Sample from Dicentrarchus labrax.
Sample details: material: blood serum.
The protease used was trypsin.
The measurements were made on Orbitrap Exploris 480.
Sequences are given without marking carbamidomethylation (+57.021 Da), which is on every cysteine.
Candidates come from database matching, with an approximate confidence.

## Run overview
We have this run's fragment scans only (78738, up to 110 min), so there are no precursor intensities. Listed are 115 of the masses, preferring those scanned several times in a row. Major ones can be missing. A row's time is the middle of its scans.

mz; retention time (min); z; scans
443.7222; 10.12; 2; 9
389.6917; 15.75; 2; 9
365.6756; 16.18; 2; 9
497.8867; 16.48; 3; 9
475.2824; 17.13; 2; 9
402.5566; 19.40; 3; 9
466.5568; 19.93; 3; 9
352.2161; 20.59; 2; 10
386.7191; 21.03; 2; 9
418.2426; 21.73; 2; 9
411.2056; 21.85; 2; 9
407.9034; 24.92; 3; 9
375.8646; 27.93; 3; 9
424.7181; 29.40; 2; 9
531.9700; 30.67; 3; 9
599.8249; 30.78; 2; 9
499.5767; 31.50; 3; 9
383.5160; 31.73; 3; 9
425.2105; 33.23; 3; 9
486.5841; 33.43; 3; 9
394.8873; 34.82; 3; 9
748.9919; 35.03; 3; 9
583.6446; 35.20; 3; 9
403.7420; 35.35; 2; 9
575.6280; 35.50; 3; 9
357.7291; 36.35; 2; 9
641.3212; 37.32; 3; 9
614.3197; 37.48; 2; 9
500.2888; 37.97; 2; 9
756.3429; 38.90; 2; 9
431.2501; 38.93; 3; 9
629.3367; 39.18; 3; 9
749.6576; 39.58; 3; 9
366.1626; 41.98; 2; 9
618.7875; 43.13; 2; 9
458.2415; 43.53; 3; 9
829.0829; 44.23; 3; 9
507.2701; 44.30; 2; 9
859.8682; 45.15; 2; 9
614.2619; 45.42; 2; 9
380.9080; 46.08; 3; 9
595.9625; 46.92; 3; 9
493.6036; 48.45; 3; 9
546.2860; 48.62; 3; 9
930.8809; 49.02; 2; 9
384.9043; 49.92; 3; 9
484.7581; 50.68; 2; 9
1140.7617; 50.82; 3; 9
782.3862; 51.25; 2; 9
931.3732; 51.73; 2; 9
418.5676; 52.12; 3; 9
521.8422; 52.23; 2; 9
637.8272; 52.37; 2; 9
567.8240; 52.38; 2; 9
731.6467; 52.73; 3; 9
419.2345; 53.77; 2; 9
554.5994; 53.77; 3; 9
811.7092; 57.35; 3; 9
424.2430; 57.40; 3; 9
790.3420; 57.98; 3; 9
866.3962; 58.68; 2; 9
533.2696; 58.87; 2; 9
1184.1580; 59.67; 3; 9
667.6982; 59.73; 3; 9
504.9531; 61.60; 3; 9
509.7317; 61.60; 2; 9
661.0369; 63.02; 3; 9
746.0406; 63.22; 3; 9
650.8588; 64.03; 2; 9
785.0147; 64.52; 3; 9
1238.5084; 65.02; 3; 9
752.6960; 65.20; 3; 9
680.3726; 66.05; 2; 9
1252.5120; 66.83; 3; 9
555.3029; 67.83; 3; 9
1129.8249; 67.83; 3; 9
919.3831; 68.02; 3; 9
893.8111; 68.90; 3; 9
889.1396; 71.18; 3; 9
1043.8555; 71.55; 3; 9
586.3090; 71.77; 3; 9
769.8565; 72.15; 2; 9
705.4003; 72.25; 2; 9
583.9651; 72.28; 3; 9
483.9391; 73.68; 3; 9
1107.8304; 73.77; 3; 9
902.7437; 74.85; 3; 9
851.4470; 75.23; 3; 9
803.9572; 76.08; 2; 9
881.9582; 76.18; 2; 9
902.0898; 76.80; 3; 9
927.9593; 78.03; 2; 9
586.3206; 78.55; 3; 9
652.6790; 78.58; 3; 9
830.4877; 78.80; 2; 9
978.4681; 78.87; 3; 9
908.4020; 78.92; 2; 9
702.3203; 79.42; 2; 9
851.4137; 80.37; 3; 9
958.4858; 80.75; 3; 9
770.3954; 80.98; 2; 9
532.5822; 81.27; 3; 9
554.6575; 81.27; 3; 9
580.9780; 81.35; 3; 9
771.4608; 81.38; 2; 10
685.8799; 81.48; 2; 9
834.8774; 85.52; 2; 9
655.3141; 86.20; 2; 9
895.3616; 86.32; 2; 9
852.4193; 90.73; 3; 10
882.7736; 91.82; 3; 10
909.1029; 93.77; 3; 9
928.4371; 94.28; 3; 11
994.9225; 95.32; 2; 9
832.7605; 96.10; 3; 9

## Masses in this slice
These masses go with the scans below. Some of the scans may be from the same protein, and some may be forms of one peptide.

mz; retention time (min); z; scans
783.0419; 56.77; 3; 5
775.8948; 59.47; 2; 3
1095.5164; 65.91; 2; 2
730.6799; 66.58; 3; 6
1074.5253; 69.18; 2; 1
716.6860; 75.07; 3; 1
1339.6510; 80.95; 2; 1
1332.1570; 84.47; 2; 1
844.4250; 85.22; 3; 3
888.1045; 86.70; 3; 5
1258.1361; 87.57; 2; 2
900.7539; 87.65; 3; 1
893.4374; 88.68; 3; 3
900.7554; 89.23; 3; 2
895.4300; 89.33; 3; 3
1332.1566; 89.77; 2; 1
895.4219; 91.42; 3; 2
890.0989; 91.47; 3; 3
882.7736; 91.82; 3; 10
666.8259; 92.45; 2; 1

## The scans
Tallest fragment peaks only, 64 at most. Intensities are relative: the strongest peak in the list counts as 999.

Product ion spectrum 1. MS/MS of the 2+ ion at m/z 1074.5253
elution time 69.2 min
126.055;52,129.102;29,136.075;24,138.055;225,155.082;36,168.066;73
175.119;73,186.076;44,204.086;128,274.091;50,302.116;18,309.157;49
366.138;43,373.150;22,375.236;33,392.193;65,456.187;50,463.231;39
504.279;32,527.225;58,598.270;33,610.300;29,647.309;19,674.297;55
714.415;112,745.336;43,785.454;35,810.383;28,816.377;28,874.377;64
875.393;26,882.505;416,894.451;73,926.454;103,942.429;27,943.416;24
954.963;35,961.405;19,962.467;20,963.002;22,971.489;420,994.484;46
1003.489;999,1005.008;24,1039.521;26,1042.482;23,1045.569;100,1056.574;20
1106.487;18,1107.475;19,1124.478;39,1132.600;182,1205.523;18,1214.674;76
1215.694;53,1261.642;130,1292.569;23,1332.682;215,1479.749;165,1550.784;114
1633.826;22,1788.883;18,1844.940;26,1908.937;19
What each peak is:
1003.489 y19 2+
882.505 y8
1332.682 y12
1132.600 y10
1479.749 y13
1261.642 y11
1550.784 y14
714.415 y6
926.454 y17 2+
1045.569 y9
175.119 y1
392.193 b5-H2O
994.484 y19-H2O 2+
155.082 PG internal
785.454 y7
954.963 y18 2+
598.270 b7
375.236 y3
504.279 y4
816.377 b9
136.075 imm Y
302.116 P(+15.99)GM internal
Peptide: AAPGP(+15.99)GMAFAESYPAPIETVR, tentative, 55% / AAPGPGM(+15.99)AFAESYPAPIETVR, tentative, 45%

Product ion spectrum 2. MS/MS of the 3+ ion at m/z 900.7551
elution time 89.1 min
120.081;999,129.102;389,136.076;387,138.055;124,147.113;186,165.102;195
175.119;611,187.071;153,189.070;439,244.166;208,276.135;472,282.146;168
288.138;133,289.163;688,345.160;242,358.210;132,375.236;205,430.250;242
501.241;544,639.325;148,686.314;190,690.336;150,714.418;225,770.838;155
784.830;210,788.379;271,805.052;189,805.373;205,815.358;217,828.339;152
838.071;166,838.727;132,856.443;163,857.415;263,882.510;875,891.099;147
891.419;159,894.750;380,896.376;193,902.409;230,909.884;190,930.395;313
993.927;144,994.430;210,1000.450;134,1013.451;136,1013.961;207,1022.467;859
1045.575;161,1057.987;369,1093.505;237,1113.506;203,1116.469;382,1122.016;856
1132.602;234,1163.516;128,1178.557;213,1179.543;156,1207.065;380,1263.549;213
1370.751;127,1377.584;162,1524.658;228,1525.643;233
What each peak is:
120.081 imm F
882.510 y8
1022.467 y19 2+
1122.016 y22 2+
175.119 y1
189.070 b2
136.076 imm Y
894.750 p-H2O 3+
1207.065 y24 2+
1057.987 y20 2+
345.160 b4
1093.505 y21 2+
1132.602 y10
714.418 y6
1178.557 y23 2+
1013.961 y19-NH3 2+
375.236 y3
1113.506 y22-NH3 2+
805.052 y24 3+
838.071 y25 3+
1045.575 y9
639.325 b8-H2O
1013.451 y19-H2O 2+
288.138 b3
358.210 y3-NH3
Peptide: MGVGLGAAPGPGM(+15.99)AFAESYPAPIETVR and a calcium ion in place of two protons (+37.947 Da), position not fixed by the fragments, tentative, 40% / MGVGLGAAP(+15.99)GPGMAFAESYPAPIETVR and a calcium ion in place of two protons (+37.947 Da), position not fixed by the fragments, speculative, 25% / MGVGLGAAPGP(+15.99)GMAFAESYPAPIETVR and a calcium ion in place of two protons (+37.947 Da), position not fixed by the fragments, speculative, 25%

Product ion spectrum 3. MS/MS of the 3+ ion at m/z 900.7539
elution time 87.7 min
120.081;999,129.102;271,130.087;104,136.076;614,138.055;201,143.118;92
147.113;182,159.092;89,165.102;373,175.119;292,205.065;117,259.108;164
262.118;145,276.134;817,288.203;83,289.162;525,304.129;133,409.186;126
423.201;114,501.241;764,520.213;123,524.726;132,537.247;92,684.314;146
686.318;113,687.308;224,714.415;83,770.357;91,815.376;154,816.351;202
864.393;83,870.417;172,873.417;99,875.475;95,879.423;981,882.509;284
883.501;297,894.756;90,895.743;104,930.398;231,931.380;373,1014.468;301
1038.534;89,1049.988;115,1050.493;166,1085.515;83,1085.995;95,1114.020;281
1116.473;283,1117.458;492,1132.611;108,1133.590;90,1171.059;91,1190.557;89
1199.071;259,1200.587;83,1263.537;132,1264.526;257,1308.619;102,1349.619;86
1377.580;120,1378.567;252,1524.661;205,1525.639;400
What each peak is:
120.081 imm F
879.423 p-CH4SO 3+
276.134 a3
136.076 imm Y
1014.468 y19 2+
175.119 y1
882.509 y8
1114.020 y22 2+
1199.071 y24 2+
1050.493 y20 2+ M+1
304.129 b3
205.065 b2
1049.988 y20 2+
1132.611 y10
894.756 p-H2O 3+
1190.557 y24-NH3 2+
1085.515 y21 2+
714.415 y6
Peptide: M(+15.99)GVGLGAAPGPGMAFAESYPAPIETVR with a calcium ion in place of two protons (+37.947 Da) (unlocalised), tentative, 40%

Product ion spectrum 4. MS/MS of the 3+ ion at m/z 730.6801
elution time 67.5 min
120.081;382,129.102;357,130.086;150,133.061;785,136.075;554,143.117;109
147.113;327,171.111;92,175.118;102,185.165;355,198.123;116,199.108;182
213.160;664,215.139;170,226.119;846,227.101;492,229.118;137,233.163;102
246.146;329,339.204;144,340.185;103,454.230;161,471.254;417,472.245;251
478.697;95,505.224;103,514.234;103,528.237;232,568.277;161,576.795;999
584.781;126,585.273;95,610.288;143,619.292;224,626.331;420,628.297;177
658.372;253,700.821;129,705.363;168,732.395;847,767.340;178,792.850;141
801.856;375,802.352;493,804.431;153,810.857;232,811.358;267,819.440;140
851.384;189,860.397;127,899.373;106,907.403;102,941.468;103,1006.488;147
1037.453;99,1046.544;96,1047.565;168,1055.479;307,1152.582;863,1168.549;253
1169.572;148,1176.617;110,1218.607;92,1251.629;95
What each peak is:
133.061 y1
136.075 imm Y
802.352 b14-NH3 2+
471.254 y4
120.081 imm F
801.856 b14-H2O 2+
246.146 y2
1055.479 b9
811.358 b14 2+ M+1
1168.549 b10
528.237 b9 2+
810.857 b14 2+
619.292 b11-H2O 2+
851.384 b15-H2O 2+
767.340 b13 2+
628.297 b11 2+
454.230 y4-NH3
339.204 PQI internal
229.118 y2-NH3
700.821 b12-H2O 2+
860.397 b15 2+
584.781 b10 2+
899.373 b7
1037.453 b9-H2O
478.697 b8 2+
Peptide: EYHQGHFGVISYDSVPQIN, firm, 99%

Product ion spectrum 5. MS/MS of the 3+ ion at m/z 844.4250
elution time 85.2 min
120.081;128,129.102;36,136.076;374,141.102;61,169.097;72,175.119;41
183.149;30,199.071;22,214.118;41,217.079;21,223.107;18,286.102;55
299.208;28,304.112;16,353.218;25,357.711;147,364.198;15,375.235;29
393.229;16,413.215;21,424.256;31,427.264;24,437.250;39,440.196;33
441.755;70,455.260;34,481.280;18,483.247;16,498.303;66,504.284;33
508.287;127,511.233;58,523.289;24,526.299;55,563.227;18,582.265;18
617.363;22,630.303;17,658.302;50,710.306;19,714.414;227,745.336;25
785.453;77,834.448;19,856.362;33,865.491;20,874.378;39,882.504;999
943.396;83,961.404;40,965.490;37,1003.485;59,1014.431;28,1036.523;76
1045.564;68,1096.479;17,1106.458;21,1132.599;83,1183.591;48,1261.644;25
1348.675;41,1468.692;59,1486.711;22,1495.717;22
What each peak is:
882.504 y8
136.076 imm Y
714.414 y6
357.711 y6 2+
120.081 imm F
508.287 b7-H2O
1132.599 y10
785.453 y7
169.097 AP internal
441.755 y8 2+
1045.564 y9
498.303 a7
141.102 AP-CO internal
1468.692 b17-H2O
1003.485 y19 2+
526.299 b7
175.119 y1
214.118 b3
437.250 b6-H2O
129.102 a2
455.260 b6
375.235 y3
1261.644 y11
427.264 a6
523.289 y9 2+
617.363 y5
1486.711 b17
834.448 b11
393.229 y7 2+
Peptide: GVGLGAAPGPGM(+15.99)AFAESYPAPIETVR, good, 85% / GVGLGAAP(+15.99)GPGMAFAESYPAPIETVR, speculative, 5% / GVGLGAAPGP(+15.99)GMAFAESYPAPIETVR, speculative, 5%

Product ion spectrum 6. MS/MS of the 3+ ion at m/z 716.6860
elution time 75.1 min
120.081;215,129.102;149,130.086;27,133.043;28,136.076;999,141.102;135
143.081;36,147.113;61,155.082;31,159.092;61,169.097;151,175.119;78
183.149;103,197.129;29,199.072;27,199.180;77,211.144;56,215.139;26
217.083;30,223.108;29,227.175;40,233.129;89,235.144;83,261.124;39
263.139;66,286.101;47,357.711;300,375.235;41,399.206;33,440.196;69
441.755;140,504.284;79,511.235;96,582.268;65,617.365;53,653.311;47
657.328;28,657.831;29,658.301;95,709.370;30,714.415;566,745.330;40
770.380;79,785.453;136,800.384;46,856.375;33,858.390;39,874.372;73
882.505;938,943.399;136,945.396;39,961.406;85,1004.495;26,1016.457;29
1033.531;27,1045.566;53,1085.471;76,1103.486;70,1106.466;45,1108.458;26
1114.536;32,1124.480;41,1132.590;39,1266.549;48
What each peak is:
136.076 imm Y
882.505 y8
714.415 y6
357.711 y6 2+
120.081 imm F
169.097 AP internal
441.755 y8 2+
785.453 y7
141.102 AP-CO internal
183.149 PI-CO internal
233.129 YP-CO internal
504.284 y4
175.119 y1
1085.471 b12-H2O
1103.486 b12
211.144 PI internal
617.365 y5
1045.566 y9
1266.549 b13
375.235 y3
1132.590 y10
261.124 YP internal
143.081 b2
155.082 PG internal
217.083 ES internal
1016.457 b11
657.831 y12-H2O 2+
199.072 ES-H2O internal
Peptide: AAPGPGM(+15.99)AFAESYPAPIETVR, tentative, 45% / AAPGP(+15.99)GMAFAESYPAPIETVR, speculative, 30% / AAP(+15.99)GPGMAFAESYPAPIETVR, speculative, 20%

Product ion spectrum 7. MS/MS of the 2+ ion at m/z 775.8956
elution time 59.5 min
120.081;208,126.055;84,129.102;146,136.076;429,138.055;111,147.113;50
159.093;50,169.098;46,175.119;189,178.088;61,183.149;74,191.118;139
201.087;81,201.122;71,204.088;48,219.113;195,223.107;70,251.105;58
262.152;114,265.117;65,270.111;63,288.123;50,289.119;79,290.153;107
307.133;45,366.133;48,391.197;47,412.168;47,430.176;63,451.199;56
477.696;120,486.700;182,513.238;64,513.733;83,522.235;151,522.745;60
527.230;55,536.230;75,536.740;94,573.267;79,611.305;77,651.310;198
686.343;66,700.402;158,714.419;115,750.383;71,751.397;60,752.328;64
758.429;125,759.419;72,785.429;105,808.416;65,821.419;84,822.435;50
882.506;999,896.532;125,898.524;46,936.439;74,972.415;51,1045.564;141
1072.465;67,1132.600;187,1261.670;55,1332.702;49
Against scan 5, this peptide measures about 980.48 Da lighter. Recurring here: scan 5's y1, y6, y8, y9 and y10.
What each peak is:
882.506 y8
136.076 imm Y
120.081 imm F
219.113 b2
175.119 y1
1132.600 y10
1045.564 y9
191.118 a2
714.419 y6
262.152 a3
290.153 b3
201.087 AE internal
201.122 TV internal
223.107 SY-CO internal
251.105 SY internal
1332.702 y12
169.098 PA internal
Peptide: AFAESYPAPIETVR, firm, 99%

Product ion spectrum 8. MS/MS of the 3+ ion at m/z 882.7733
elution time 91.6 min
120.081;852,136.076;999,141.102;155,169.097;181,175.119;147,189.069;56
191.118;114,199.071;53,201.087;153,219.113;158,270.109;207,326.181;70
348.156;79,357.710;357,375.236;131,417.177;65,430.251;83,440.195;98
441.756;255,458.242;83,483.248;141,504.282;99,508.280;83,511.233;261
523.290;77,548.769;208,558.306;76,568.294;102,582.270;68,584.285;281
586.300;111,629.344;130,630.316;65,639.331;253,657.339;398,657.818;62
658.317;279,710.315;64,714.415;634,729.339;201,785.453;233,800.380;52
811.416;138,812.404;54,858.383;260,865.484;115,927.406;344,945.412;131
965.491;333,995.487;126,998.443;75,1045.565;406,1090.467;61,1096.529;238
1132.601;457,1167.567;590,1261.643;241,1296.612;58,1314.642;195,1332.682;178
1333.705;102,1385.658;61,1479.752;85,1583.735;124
Compared with scan 7, the neutral mass is about 1095.52 Da heavier. Shared peaks include that scan's y1, y6, y9, y10 and y12. Moved by the same mass: that scan's b2 to 1314.642 (b15 here), b3 to 1385.658 (b16 here).
What each peak is:
136.076 imm Y
120.081 imm F
714.415 y6
1167.567 b14
1132.601 y10
1045.565 y9
657.339 b8
357.710 y6 2+
965.491 b12
511.233 PGPGMA internal
441.756 y8 2+
639.331 b8-H2O
1261.643 y11
1096.529 b13
785.453 y7
1314.642 b15
169.097 AP internal
1332.682 y12
219.113 AF internal
141.102 AP-CO internal
201.087 AE internal
175.119 y1
811.416 b10
375.236 y3
629.344 a8
995.487 y19 2+
1583.735 b18-H2O
865.484 y8-NH3
191.118 AF-CO internal
586.300 b7
568.294 b7-H2O
504.282 y4
440.195 PGPGM internal
1479.752 y13
508.280 PAPIE internal
458.242 b5
430.251 a5
348.156 FAE internal
523.290 y9 2+
558.306 a7
1385.658 b16
1296.612 b15-H2O
189.069 b2
Peptide: MGVGLGAAPGPGMAFAESYPAPIETVR, firm, 99%

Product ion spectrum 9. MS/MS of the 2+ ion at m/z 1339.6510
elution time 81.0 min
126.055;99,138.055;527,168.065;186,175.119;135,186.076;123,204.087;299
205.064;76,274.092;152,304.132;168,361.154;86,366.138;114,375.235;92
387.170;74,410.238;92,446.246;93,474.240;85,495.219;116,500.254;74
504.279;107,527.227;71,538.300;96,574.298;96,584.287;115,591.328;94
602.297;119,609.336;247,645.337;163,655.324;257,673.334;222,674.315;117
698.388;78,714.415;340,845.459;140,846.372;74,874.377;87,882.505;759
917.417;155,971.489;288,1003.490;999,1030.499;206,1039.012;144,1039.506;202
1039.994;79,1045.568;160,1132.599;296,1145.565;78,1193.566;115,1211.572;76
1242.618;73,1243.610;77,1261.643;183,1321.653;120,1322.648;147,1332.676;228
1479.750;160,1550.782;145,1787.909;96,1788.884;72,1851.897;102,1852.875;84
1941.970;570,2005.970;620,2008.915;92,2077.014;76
Relative to scan 8, this peptide measures about 31.99 Da heavier. Recurring here: that scan's y3, y4, y6, y9, y10, y11, y12 and y13.
What each peak is:
1003.490 y19 2+
882.505 y8
2005.970 y19
1941.970 y19-CH4SO
714.415 y6
1132.599 y10
971.489 y19-CH4SO 2+
655.324 b8-H2O
609.336 b8-CH4SO
1332.676 y12
673.334 b8
1030.499 y20-NH3 2+
1039.506 y20 2+ M+1
1261.643 y11
304.132 b3
645.337 a8
1045.568 y9
1479.750 y13
1550.782 y14
1039.012 y20 2+
175.119 y1
602.297 b7
584.287 b7-H2O
504.279 y4
1851.897 y17
538.300 b7-CH4SO
574.298 a7
1787.909 y17-CH4SO
446.246 a5
410.238 b5-CH4SO
375.235 y3
361.154 b4
474.240 b5
2077.014 y20
205.064 b2
527.227 PGPGM(+15.99)A internal
Peptide: M(+15.99)GVGLGAAPGPGM(+15.99)AFAESYPAPIETVR, firm, 98%

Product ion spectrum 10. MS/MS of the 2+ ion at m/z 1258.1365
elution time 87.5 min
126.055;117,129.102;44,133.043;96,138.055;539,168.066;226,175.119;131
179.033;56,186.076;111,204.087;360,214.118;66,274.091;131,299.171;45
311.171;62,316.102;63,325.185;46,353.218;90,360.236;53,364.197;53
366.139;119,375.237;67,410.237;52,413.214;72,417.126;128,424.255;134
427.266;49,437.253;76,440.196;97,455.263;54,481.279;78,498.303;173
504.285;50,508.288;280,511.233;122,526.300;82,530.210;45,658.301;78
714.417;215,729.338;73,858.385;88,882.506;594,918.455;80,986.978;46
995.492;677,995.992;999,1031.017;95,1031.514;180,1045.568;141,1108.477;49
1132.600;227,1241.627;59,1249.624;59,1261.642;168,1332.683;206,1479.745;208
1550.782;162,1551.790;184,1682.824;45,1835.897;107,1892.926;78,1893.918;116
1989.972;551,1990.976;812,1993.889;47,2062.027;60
Against scan 5, the neutral mass is about 15.99 Da lighter. The peaks in common include scan 5's b7, y1, y3, y6, y8, y9, y10 and y11. Shifted by that mass, divided by the ion's charge: scan 5's y19 2+ to 995.492.
What each peak is:
995.992 y19 2+ M+1
1990.976 y19 M+1
995.492 y19 2+
882.506 y8
1989.972 y19
508.288 b7-H2O
1132.600 y10
714.417 y6
1479.745 y13
1332.683 y12
1551.790 y14 M+1
1031.514 y20 2+ M+1
498.303 a7
1261.642 y11
1550.782 y14
1045.568 y9
175.119 y1
511.233 PGPGMA internal
1893.918 y18 M+1
1835.897 y17
440.196 PGPGM internal
1031.017 y20 2+
526.300 b7
918.455 y17 2+
1892.926 y18
437.253 b6-H2O
375.237 y3
214.118 b3
1249.624 p-NH3 2+
455.263 b6
504.285 y4
427.266 a6
986.978 y19-NH3 2+
299.171 GLGA internal
129.102 a2
Peptide: GVGLGAAPGPGMAFAESYPAPIETVR, firm, 99%

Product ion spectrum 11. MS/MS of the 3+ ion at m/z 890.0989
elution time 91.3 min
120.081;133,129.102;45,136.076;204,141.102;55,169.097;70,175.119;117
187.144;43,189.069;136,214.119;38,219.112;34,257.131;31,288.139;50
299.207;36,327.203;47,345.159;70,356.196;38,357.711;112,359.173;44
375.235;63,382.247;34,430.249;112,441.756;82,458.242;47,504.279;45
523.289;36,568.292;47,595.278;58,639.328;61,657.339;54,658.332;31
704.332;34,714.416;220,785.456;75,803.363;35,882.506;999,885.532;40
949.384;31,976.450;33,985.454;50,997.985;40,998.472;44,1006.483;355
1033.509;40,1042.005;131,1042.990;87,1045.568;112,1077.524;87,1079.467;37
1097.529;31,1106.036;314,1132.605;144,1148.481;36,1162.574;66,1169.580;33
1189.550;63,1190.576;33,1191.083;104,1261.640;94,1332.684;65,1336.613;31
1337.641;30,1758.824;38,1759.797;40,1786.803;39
What each peak is: no assignments
Peptide: unidentified

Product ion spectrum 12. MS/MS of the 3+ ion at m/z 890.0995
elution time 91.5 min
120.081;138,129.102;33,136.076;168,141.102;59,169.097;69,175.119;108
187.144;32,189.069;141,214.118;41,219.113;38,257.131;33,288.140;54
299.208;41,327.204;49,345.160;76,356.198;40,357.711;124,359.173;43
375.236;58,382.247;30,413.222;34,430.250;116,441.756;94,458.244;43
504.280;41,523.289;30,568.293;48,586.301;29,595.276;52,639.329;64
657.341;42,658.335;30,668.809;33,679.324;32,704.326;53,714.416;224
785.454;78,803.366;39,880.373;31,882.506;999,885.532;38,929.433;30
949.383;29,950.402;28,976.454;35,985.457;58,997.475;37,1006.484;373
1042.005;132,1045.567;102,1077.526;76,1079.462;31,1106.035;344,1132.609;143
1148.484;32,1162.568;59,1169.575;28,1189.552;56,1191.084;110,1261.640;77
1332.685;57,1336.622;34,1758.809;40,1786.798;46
What each peak is: no assignments
Peptide: unassigned

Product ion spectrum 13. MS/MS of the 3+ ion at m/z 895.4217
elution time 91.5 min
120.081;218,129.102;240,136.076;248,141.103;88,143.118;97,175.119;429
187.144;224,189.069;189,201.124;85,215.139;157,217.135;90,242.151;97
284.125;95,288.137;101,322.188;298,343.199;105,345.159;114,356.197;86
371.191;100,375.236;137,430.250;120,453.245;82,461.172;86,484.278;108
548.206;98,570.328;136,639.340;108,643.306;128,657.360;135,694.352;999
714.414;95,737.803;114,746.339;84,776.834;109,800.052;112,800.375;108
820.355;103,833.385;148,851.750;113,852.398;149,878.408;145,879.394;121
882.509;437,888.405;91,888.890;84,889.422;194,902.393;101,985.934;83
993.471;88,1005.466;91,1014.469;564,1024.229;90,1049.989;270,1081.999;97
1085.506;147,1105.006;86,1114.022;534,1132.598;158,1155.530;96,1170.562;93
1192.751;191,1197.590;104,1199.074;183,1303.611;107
Compared with scan 8, this peptide measures about 37.95 Da heavier. Shared peaks include scan 8's b2, y1, y3, y6 and y10. Shifted by that mass, divided by the ion's charge: scan 8's y19 2+ to 1014.469.
What each peak is:
1014.469 y19 2+
1114.022 y22 2+
882.509 y8
175.119 y1
1049.989 y20 2+
136.076 imm Y
120.081 imm F
889.422 p-H2O 3+
189.069 b2
1199.074 y24 2+
1132.598 y10
1085.506 y21 2+
375.236 y3
345.159 b4
639.340 b8-H2O
288.137 b3
242.151 LGA internal
714.414 y6
1170.562 y23 2+
1005.466 y19-H2O 2+
1105.006 y22-H2O 2+
201.124 TV internal
888.890 y16 2+
Peptide: MGVGLGAAPGPGMAFAESYPAPIETVR + a calcium ion in place of two protons (+37.947 Da) (site open), good, 90%

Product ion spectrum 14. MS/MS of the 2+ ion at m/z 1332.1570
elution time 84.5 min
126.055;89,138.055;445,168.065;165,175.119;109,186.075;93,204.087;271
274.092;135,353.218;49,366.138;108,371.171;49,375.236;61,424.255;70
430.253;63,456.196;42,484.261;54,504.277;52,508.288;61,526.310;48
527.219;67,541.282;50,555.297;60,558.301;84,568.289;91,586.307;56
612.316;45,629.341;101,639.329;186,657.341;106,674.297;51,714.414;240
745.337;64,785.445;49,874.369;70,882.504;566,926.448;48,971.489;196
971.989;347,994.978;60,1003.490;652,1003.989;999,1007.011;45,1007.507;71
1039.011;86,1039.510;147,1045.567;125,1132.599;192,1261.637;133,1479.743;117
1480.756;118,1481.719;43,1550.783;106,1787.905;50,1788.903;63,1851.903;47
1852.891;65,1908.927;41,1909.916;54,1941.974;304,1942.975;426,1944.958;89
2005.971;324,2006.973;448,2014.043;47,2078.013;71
What each peak is:
1003.989 y19 2+ M+1
1003.490 y19 2+
882.504 y8
2006.973 y19 M+1
1942.975 y19-CH4SO M+1
971.989 y19-CH4SO 2+ M+1
2005.971 y19
1941.974 y19-CH4SO
714.414 y6
971.489 y19-CH4SO 2+
1132.599 y10
639.329 b8-H2O
1039.510 y20 2+ M+1
1261.637 y11
1045.567 y9
1480.756 y13 M+1
1479.743 y13
175.119 y1
1550.783 y14
657.341 b8
629.341 a8
568.289 b7-H2O
1039.011 y20 2+
1007.507 y20-CH4SO 2+ M+1
1852.891 y17 M+1
1788.903 y17-CH4SO M+1
375.236 y3
994.978 y19-NH3 2+
586.307 b7
1909.916 y18 M+1
504.277 y4
1787.905 y17-CH4SO
785.445 y7
926.448 y17 2+
1851.903 y17
1007.011 y20-CH4SO 2+
1908.927 y18
Peptide: MGVGLGAAPGPGM(+15.99)AFAESYPAPIETVR isolated at M+1, fair, 65% / MGVGLGAAPGP(+15.99)GMAFAESYPAPIETVR isolated at M+1, speculative, 30%

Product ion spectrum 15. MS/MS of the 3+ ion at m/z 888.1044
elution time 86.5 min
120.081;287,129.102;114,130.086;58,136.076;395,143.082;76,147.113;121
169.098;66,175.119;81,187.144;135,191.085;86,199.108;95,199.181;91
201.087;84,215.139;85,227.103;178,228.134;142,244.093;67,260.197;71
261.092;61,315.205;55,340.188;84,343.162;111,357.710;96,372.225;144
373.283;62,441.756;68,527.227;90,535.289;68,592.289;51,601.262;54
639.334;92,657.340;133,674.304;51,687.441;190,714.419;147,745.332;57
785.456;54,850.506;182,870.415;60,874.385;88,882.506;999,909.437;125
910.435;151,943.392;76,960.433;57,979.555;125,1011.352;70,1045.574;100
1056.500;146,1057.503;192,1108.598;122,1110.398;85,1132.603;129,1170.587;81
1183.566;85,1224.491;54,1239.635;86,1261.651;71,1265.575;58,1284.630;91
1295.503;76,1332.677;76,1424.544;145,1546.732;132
Relative to scan 9, this peptide measures about 16.00 Da lighter. Recurring here: that scan's y1, y6, y8, y9, y10, y11 and y12. Shifted by that mass: scan 9's b8 to 657.340.
What each peak is:
882.506 y8
136.076 imm Y
120.081 imm F
714.419 y6
228.134 GLG internal
657.340 b8
1132.603 y10
1045.574 y9
357.710 y6 2+
639.334 b8-H2O
527.227 PGPGM(+15.99)A internal
1183.566 b14
340.188 PIE internal
175.119 y1
1332.677 y12
1261.651 y11
441.756 y8 2+
785.456 y7
Peptide: MGVGLGAAPGPGM(+15.99)AFAESYPAPIETVR, good, 90%
Further peaks fit a co-eluting peptide: SMYDDHFDVNAEMEEYGTGVILK, 3+, precursor 888.39. Ions: y1 147.113, y2 260.197, y3 373.283, y7 687.441, y8 850.506, y9 979.555, b8 1011.352, y10 1108.598, y11 1239.635, b11 1295.503, b12 1424.544

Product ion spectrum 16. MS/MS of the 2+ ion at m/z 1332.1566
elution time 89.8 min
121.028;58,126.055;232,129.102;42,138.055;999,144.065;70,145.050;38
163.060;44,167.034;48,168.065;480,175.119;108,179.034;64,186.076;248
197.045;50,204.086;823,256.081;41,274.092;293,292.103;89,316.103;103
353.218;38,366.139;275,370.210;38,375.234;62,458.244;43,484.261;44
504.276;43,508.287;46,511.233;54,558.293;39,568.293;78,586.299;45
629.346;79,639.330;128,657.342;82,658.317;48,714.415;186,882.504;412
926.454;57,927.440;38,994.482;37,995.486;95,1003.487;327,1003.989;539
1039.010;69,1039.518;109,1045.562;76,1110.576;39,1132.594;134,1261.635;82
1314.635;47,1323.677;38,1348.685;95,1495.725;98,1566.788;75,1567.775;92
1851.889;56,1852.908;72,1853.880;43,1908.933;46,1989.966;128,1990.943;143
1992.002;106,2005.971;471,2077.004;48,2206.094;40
What each peak is:
1003.989 y19 2+ M+1
2005.971 y19
882.504 y8
1003.487 y19 2+
714.415 y6
1132.594 y10
639.330 b8-H2O
1039.518 y20 2+ M+1
175.119 y1
1261.635 y11
657.342 b8
629.346 a8
568.293 b7-H2O
1045.562 y9
1039.010 y20 2+
375.234 y3
926.454 y17 2+
1851.889 y17
2077.004 y20
1908.933 y18
586.299 b7
504.276 y4
458.244 b5
994.482 y19-H2O 2+
Peptide: MGVGLGAAPGPGM(+15.99)AFAESYPAPIETVR isolated at M+1, fair, 75% / MGVGLGAAPGP(+15.99)GMAFAESYPAPIETVR isolated at M+1, speculative, 25%

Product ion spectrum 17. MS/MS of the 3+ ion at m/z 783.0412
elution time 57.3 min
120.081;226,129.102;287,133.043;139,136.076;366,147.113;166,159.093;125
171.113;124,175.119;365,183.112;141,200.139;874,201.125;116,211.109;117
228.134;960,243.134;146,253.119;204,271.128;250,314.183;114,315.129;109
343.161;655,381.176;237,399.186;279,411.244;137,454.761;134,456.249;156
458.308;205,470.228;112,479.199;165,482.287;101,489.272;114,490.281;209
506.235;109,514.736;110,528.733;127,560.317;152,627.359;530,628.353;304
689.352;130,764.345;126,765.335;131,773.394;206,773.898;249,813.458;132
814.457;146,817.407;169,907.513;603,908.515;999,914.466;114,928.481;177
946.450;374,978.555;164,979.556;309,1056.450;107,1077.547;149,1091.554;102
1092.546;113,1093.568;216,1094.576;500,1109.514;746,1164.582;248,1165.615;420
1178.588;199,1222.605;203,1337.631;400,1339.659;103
What each peak is:
627.359 y5
136.076 imm Y
175.119 y1
120.081 imm F
1178.588 y10
928.481 y8
479.199 b8 2+
813.458 y7
528.733 b9 2+
314.183 y5 2+
1056.450 b9
1091.554 y9
Peptide: EYHQ(+0.98)GHFGVISYDSVPQINR, fair, 80%

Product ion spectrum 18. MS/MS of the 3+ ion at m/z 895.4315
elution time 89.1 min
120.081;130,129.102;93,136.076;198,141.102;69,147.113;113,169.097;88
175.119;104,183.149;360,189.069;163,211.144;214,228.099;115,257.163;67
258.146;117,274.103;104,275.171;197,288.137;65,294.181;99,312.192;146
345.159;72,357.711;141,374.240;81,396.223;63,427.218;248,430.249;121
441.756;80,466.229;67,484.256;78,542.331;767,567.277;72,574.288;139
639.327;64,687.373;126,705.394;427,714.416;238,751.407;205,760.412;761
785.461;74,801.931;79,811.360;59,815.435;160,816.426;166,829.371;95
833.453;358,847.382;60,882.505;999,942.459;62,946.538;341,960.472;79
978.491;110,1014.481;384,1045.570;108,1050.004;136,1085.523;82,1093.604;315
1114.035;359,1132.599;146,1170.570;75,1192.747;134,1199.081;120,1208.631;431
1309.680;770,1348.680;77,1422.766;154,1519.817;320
What each peak is:
882.505 y8
1014.481 y19 2+
1114.035 y22 2+
714.416 y6
136.076 imm Y
189.069 b2
1132.599 y10
357.711 y6 2+
1050.004 y20 2+
120.081 imm F
1199.081 y24 2+
1045.570 y9
175.119 y1
1085.523 y21 2+
441.756 y8 2+
1170.570 y23 2+
345.159 b4
257.163 y2-NH3
288.137 b3
639.327 b8-H2O
Peptide: MGVGLGAAPGPGM(+15.99)AFAESYPAPIETVR and a sodium ion in place of a proton (+21.982 Da), position not fixed by the fragments, tentative, 45% / MGVGLGAAP(+15.99)GPGMAFAESYPAPIETVR plus a sodium ion in place of a proton (+21.982 Da), site not determined, speculative, 25% / MGVGLGAAPGP(+15.99)GMAFAESYPAPIETVR plus a sodium ion in place of a proton (+21.982 Da), site not determined, speculative, 25%

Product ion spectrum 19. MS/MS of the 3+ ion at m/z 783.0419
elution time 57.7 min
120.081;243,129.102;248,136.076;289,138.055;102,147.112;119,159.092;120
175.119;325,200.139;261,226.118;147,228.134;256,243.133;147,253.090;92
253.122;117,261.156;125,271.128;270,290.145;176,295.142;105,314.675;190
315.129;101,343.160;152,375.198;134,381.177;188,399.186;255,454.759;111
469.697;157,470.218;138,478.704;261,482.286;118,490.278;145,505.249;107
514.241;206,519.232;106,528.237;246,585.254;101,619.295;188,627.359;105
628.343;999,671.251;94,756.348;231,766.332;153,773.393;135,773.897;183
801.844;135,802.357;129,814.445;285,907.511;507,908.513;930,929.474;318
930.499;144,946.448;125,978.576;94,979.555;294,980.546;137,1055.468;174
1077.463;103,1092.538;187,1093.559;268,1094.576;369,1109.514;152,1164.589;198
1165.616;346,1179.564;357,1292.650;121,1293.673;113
Relative to scan 4, the neutral mass is about 157.09 Da heavier. The peaks in common include scan 4's b8 2+, b9 and b9 2+. Shifted by that mass: that scan's y1 to 290.145 (y2 here), y4 to 628.343 (y5 here).
What each peak is:
628.343 y5
1179.564 y10
175.119 y1
929.474 y8
136.076 imm Y
814.445 y7
478.704 b8 2+
399.186 DSVP internal
528.237 b9 2+
120.081 imm F
314.675 y5 2+
619.295 b11-H2O 2+
1092.538 y9
290.145 y2
1055.468 b9
469.697 b8-H2O 2+
470.218 QGHF internal
801.844 b14-H2O 2+
1292.650 y11
519.232 b9-H2O 2+
Peptide: EYHQGHFGVISYDSVPQIN(+0.98)R, fair, 80% / EYHQGHFGVISYDSVPQ(+0.98)INR, speculative, 5%

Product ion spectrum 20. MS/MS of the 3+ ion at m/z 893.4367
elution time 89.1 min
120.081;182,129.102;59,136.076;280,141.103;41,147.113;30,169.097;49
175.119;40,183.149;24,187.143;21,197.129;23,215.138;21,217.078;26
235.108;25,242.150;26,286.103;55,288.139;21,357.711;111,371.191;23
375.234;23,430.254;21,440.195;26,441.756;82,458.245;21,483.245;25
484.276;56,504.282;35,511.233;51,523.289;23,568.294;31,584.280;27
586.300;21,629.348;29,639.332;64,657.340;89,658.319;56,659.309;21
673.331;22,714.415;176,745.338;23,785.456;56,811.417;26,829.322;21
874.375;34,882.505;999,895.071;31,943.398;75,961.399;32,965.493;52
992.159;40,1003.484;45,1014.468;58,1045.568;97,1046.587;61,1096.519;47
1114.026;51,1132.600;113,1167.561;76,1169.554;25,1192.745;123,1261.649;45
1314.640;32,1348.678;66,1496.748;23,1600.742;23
The same neutral mass as scan 9, in a different charge state, but 8 min later. A modification may sit on another residue here, which would move the fragments between the two sites. The peaks in common include scan 9's y1, y3, y4, y6, y8, y9, y10 and y11.
What each peak is:
882.505 y8
136.076 imm Y
120.081 imm F
714.415 y6
1132.600 y10
357.711 y6 2+
1045.568 y9
657.340 b8
441.756 y8 2+
1167.561 y23 2+
639.332 b8-H2O
785.456 y7
169.097 AP internal
1261.649 y11
141.103 AP-CO internal
175.119 y1
504.282 y4
568.294 b7-H2O
629.348 a8
811.417 b10
242.150 LGA internal
375.234 y3
523.289 y9 2+
586.300 b7
458.245 b5
288.139 b3
Peptide: MGVGLGAAPGP(+15.99)GM(+15.99)AFAESYPAPIETVR, good, 90% / MGVGLGAAP(+15.99)GPGM(+15.99)AFAESYPAPIETVR, speculative, 10%

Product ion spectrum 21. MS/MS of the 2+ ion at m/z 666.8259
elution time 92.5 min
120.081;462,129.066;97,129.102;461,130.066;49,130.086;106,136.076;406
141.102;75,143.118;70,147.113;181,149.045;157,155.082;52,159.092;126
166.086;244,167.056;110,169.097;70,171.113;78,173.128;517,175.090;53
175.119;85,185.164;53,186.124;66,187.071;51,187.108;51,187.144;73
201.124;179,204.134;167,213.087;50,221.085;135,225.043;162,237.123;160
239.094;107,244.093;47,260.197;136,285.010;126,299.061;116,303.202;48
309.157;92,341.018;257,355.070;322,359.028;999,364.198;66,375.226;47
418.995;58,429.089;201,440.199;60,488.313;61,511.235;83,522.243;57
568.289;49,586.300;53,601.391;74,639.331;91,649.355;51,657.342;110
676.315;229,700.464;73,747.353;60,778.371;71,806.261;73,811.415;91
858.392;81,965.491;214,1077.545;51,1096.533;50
Relative to scan 8, the neutral mass is about 1313.66 Da lighter. Recurring here: that scan's b7, b8, b10, b12 and b13. Moved by the same mass: that scan's y13 to 166.086 (y1 here).
What each peak is:
120.081 imm F
166.086 y1
676.315 y7
965.491 b12
237.123 y2
657.342 b8
309.157 PGPG internal
811.415 b10
639.331 b8-H2O
511.235 PGPGMA internal
440.199 PGPGM internal
747.353 y8
522.243 y5
586.300 b7
1096.533 b13
568.289 b7-H2O
Peptide: MGVGLGAAPGPGMAF, good, 85%

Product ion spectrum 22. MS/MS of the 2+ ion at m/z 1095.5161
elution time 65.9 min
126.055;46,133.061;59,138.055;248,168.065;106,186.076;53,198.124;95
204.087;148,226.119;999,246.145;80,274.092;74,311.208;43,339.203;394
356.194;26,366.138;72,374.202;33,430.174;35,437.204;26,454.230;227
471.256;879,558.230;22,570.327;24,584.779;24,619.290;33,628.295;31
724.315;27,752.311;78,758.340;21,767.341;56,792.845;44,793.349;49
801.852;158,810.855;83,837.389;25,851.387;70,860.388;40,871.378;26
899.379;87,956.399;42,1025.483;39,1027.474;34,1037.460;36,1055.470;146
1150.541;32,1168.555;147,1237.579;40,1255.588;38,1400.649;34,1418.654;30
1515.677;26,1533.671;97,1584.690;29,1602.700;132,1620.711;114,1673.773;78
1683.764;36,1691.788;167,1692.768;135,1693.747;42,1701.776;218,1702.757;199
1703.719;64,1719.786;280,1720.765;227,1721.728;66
The same neutral mass as scan 4, at another charge, but 2 min earlier. The peaks in common include scan 4's b10 2+, b11 2+, b13 2+, b14 2+, b15 2+, y1, y2 and y4.
What each peak is:
226.119 PQ internal
471.256 y4
339.203 PQI internal
1719.786 b15
454.230 y4-NH3
1701.776 b15-H2O
1702.757 b15-NH3
1691.788 a15
801.852 b14-H2O 2+
1168.555 b10
1055.470 b9
1602.700 b14-H2O
1620.711 b14
1533.671 b13
198.124 PQ-CO internal
899.379 b7
810.855 b14 2+
246.145 y2
752.311 b6
851.387 b15-H2O 2+
133.061 y1
767.341 b13 2+
956.399 b8
860.388 b15 2+
1237.579 b11-H2O
1255.588 b11
1037.460 b9-H2O
430.174 b3
1400.649 b12-H2O
1027.474 a9
374.202 y3
619.290 b11-H2O 2+
1150.541 b10-H2O
628.295 b11 2+
1418.654 b12
724.315 a6
871.378 a7
356.194 y3-H2O
1515.677 b13-H2O
570.327 y5
584.779 b10 2+
558.230 b4
758.340 b13-H2O 2+
Peptide: EYHQGHFGVISYDSVPQIN, firm, 99%

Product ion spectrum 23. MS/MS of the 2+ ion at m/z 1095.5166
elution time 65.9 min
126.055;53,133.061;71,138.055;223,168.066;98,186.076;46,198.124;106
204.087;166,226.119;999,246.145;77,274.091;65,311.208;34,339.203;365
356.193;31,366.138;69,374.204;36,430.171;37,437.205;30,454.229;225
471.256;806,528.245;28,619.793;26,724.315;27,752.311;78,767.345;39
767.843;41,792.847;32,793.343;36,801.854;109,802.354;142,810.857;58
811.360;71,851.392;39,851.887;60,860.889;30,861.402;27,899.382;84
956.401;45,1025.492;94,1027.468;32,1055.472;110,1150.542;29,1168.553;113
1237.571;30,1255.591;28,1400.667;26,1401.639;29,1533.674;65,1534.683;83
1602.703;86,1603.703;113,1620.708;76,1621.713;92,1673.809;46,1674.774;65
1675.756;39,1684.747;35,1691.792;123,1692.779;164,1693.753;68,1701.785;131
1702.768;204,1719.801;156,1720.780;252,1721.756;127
Same neutral mass as scan 4, at another charge, but 2 min earlier. Shared peaks include scan 4's b7, b9, b10, b13 2+, b14 2+, y1, y2 and y4.
What each peak is:
226.119 PQ internal
471.256 y4
339.203 PQI internal
454.229 y4-NH3
802.354 b14-H2O 2+ M+1
1603.703 b14-H2O M+1
1168.553 b10
1055.472 b9
801.854 b14-H2O 2+
198.124 PQ-CO internal
1621.713 b14 M+1
1602.703 b14-H2O
899.382 b7
1534.683 b13 M+1
752.311 b6
246.145 y2
1620.708 b14
811.360 b14 2+ M+1
133.061 y1
1533.674 b13
851.887 b15-H2O 2+ M+1
810.857 b14 2+
956.401 b8
767.843 b13 2+ M+1
767.345 b13 2+
851.392 b15-H2O 2+
430.171 b3
374.204 y3
1027.468 a9
356.193 y3-H2O
1237.571 b11-H2O
1150.542 b10-H2O
1255.591 b11
724.315 a6
Peptide: EYHQGHFGVISYDSVPQIN, firm, 99%

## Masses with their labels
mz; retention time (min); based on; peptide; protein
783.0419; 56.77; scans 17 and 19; EYHQGHFGVISYDSVPQIN(+0.98)R (site uncertain); Alpha-2-macroglobulin (A0A8P4G730)
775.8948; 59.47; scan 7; AFAESYPAPIETVR; Alpha-2-macroglobulin (A0A8P4G730)
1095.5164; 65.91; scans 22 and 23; EYHQGHFGVISYDSVPQIN; Alpha-2-macroglobulin (A0A8P4G730)
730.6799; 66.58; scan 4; EYHQGHFGVISYDSVPQIN; Alpha-2-macroglobulin (A0A8P4G730)
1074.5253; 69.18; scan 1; AAPGP(+15.99)GMAFAESYPAPIETVR (site uncertain); Alpha-2-macroglobulin (A0A8P4G730)
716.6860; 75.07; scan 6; AAPGPGM(+15.99)AFAESYPAPIETVR (site uncertain); Alpha-2-macroglobulin (A0A8P4G730)
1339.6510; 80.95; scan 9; M(+15.99)GVGLGAAPGPGM(+15.99)AFAESYPAPIETVR; Alpha-2-macroglobulin (A0A8P4G730)
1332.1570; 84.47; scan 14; MGVGLGAAPGPGM(+15.99)AFAESYPAPIETVR isolated at M+1 (site uncertain); Alpha-2-macroglobulin (A0A8P4G730)
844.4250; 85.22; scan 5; GVGLGAAPGPGM(+15.99)AFAESYPAPIETVR (site uncertain); Alpha-2-macroglobulin (A0A8P4G730)
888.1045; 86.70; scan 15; MGVGLGAAPGPGM(+15.99)AFAESYPAPIETVR; Alpha-2-macroglobulin (A0A8P4G730)
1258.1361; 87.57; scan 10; GVGLGAAPGPGMAFAESYPAPIETVR; Alpha-2-macroglobulin (A0A8P4G730)
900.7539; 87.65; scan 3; M(+15.99)GVGLGAAPGPGMAFAESYPAPIETVR with a calcium ion in place of two protons (+37.947 Da) (unlocalised) (only a guess); Alpha-2-macroglobulin (A0A8P4G730), if the peptide is right
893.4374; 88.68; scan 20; MGVGLGAAPGP(+15.99)GM(+15.99)AFAESYPAPIETVR (site uncertain); Alpha-2-macroglobulin (A0A8P4G730)
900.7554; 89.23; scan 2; MGVGLGAAPGPGM(+15.99)AFAESYPAPIETVR with a calcium ion in place of two protons (+37.947 Da) (unlocalised) (site uncertain); Alpha-2-macroglobulin (A0A8P4G730)
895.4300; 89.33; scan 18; MGVGLGAAPGPGM(+15.99)AFAESYPAPIETVR with a sodium ion in place of a proton (+21.982 Da) (unlocalised) (site uncertain); Alpha-2-macroglobulin (A0A8P4G730)
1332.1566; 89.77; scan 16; MGVGLGAAPGPGM(+15.99)AFAESYPAPIETVR isolated at M+1 (site uncertain); Alpha-2-macroglobulin (A0A8P4G730)
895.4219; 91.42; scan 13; MGVGLGAAPGPGMAFAESYPAPIETVR + a calcium ion in place of two protons (+37.947 Da) (site open); Alpha-2-macroglobulin (A0A8P4G730)
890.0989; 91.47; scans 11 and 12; unassigned; -
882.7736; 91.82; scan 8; MGVGLGAAPGPGMAFAESYPAPIETVR; Alpha-2-macroglobulin (A0A8P4G730)
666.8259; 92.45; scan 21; MGVGLGAAPGPGMAF; Alpha-2-macroglobulin (A0A8P4G730)

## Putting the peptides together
- Scans 1, 2, 4, 5, 6, 7, 8, 9, 10, 13, 14, 15, 16, 18, 19, 20, 21, 22 and 23: 7 peptides of Alpha-2-macroglobulin (LOC127362165, A0A8P4G730). These scans cover residues 701-747 of its 1460 residues. Scans 3 and 17 may belong here too.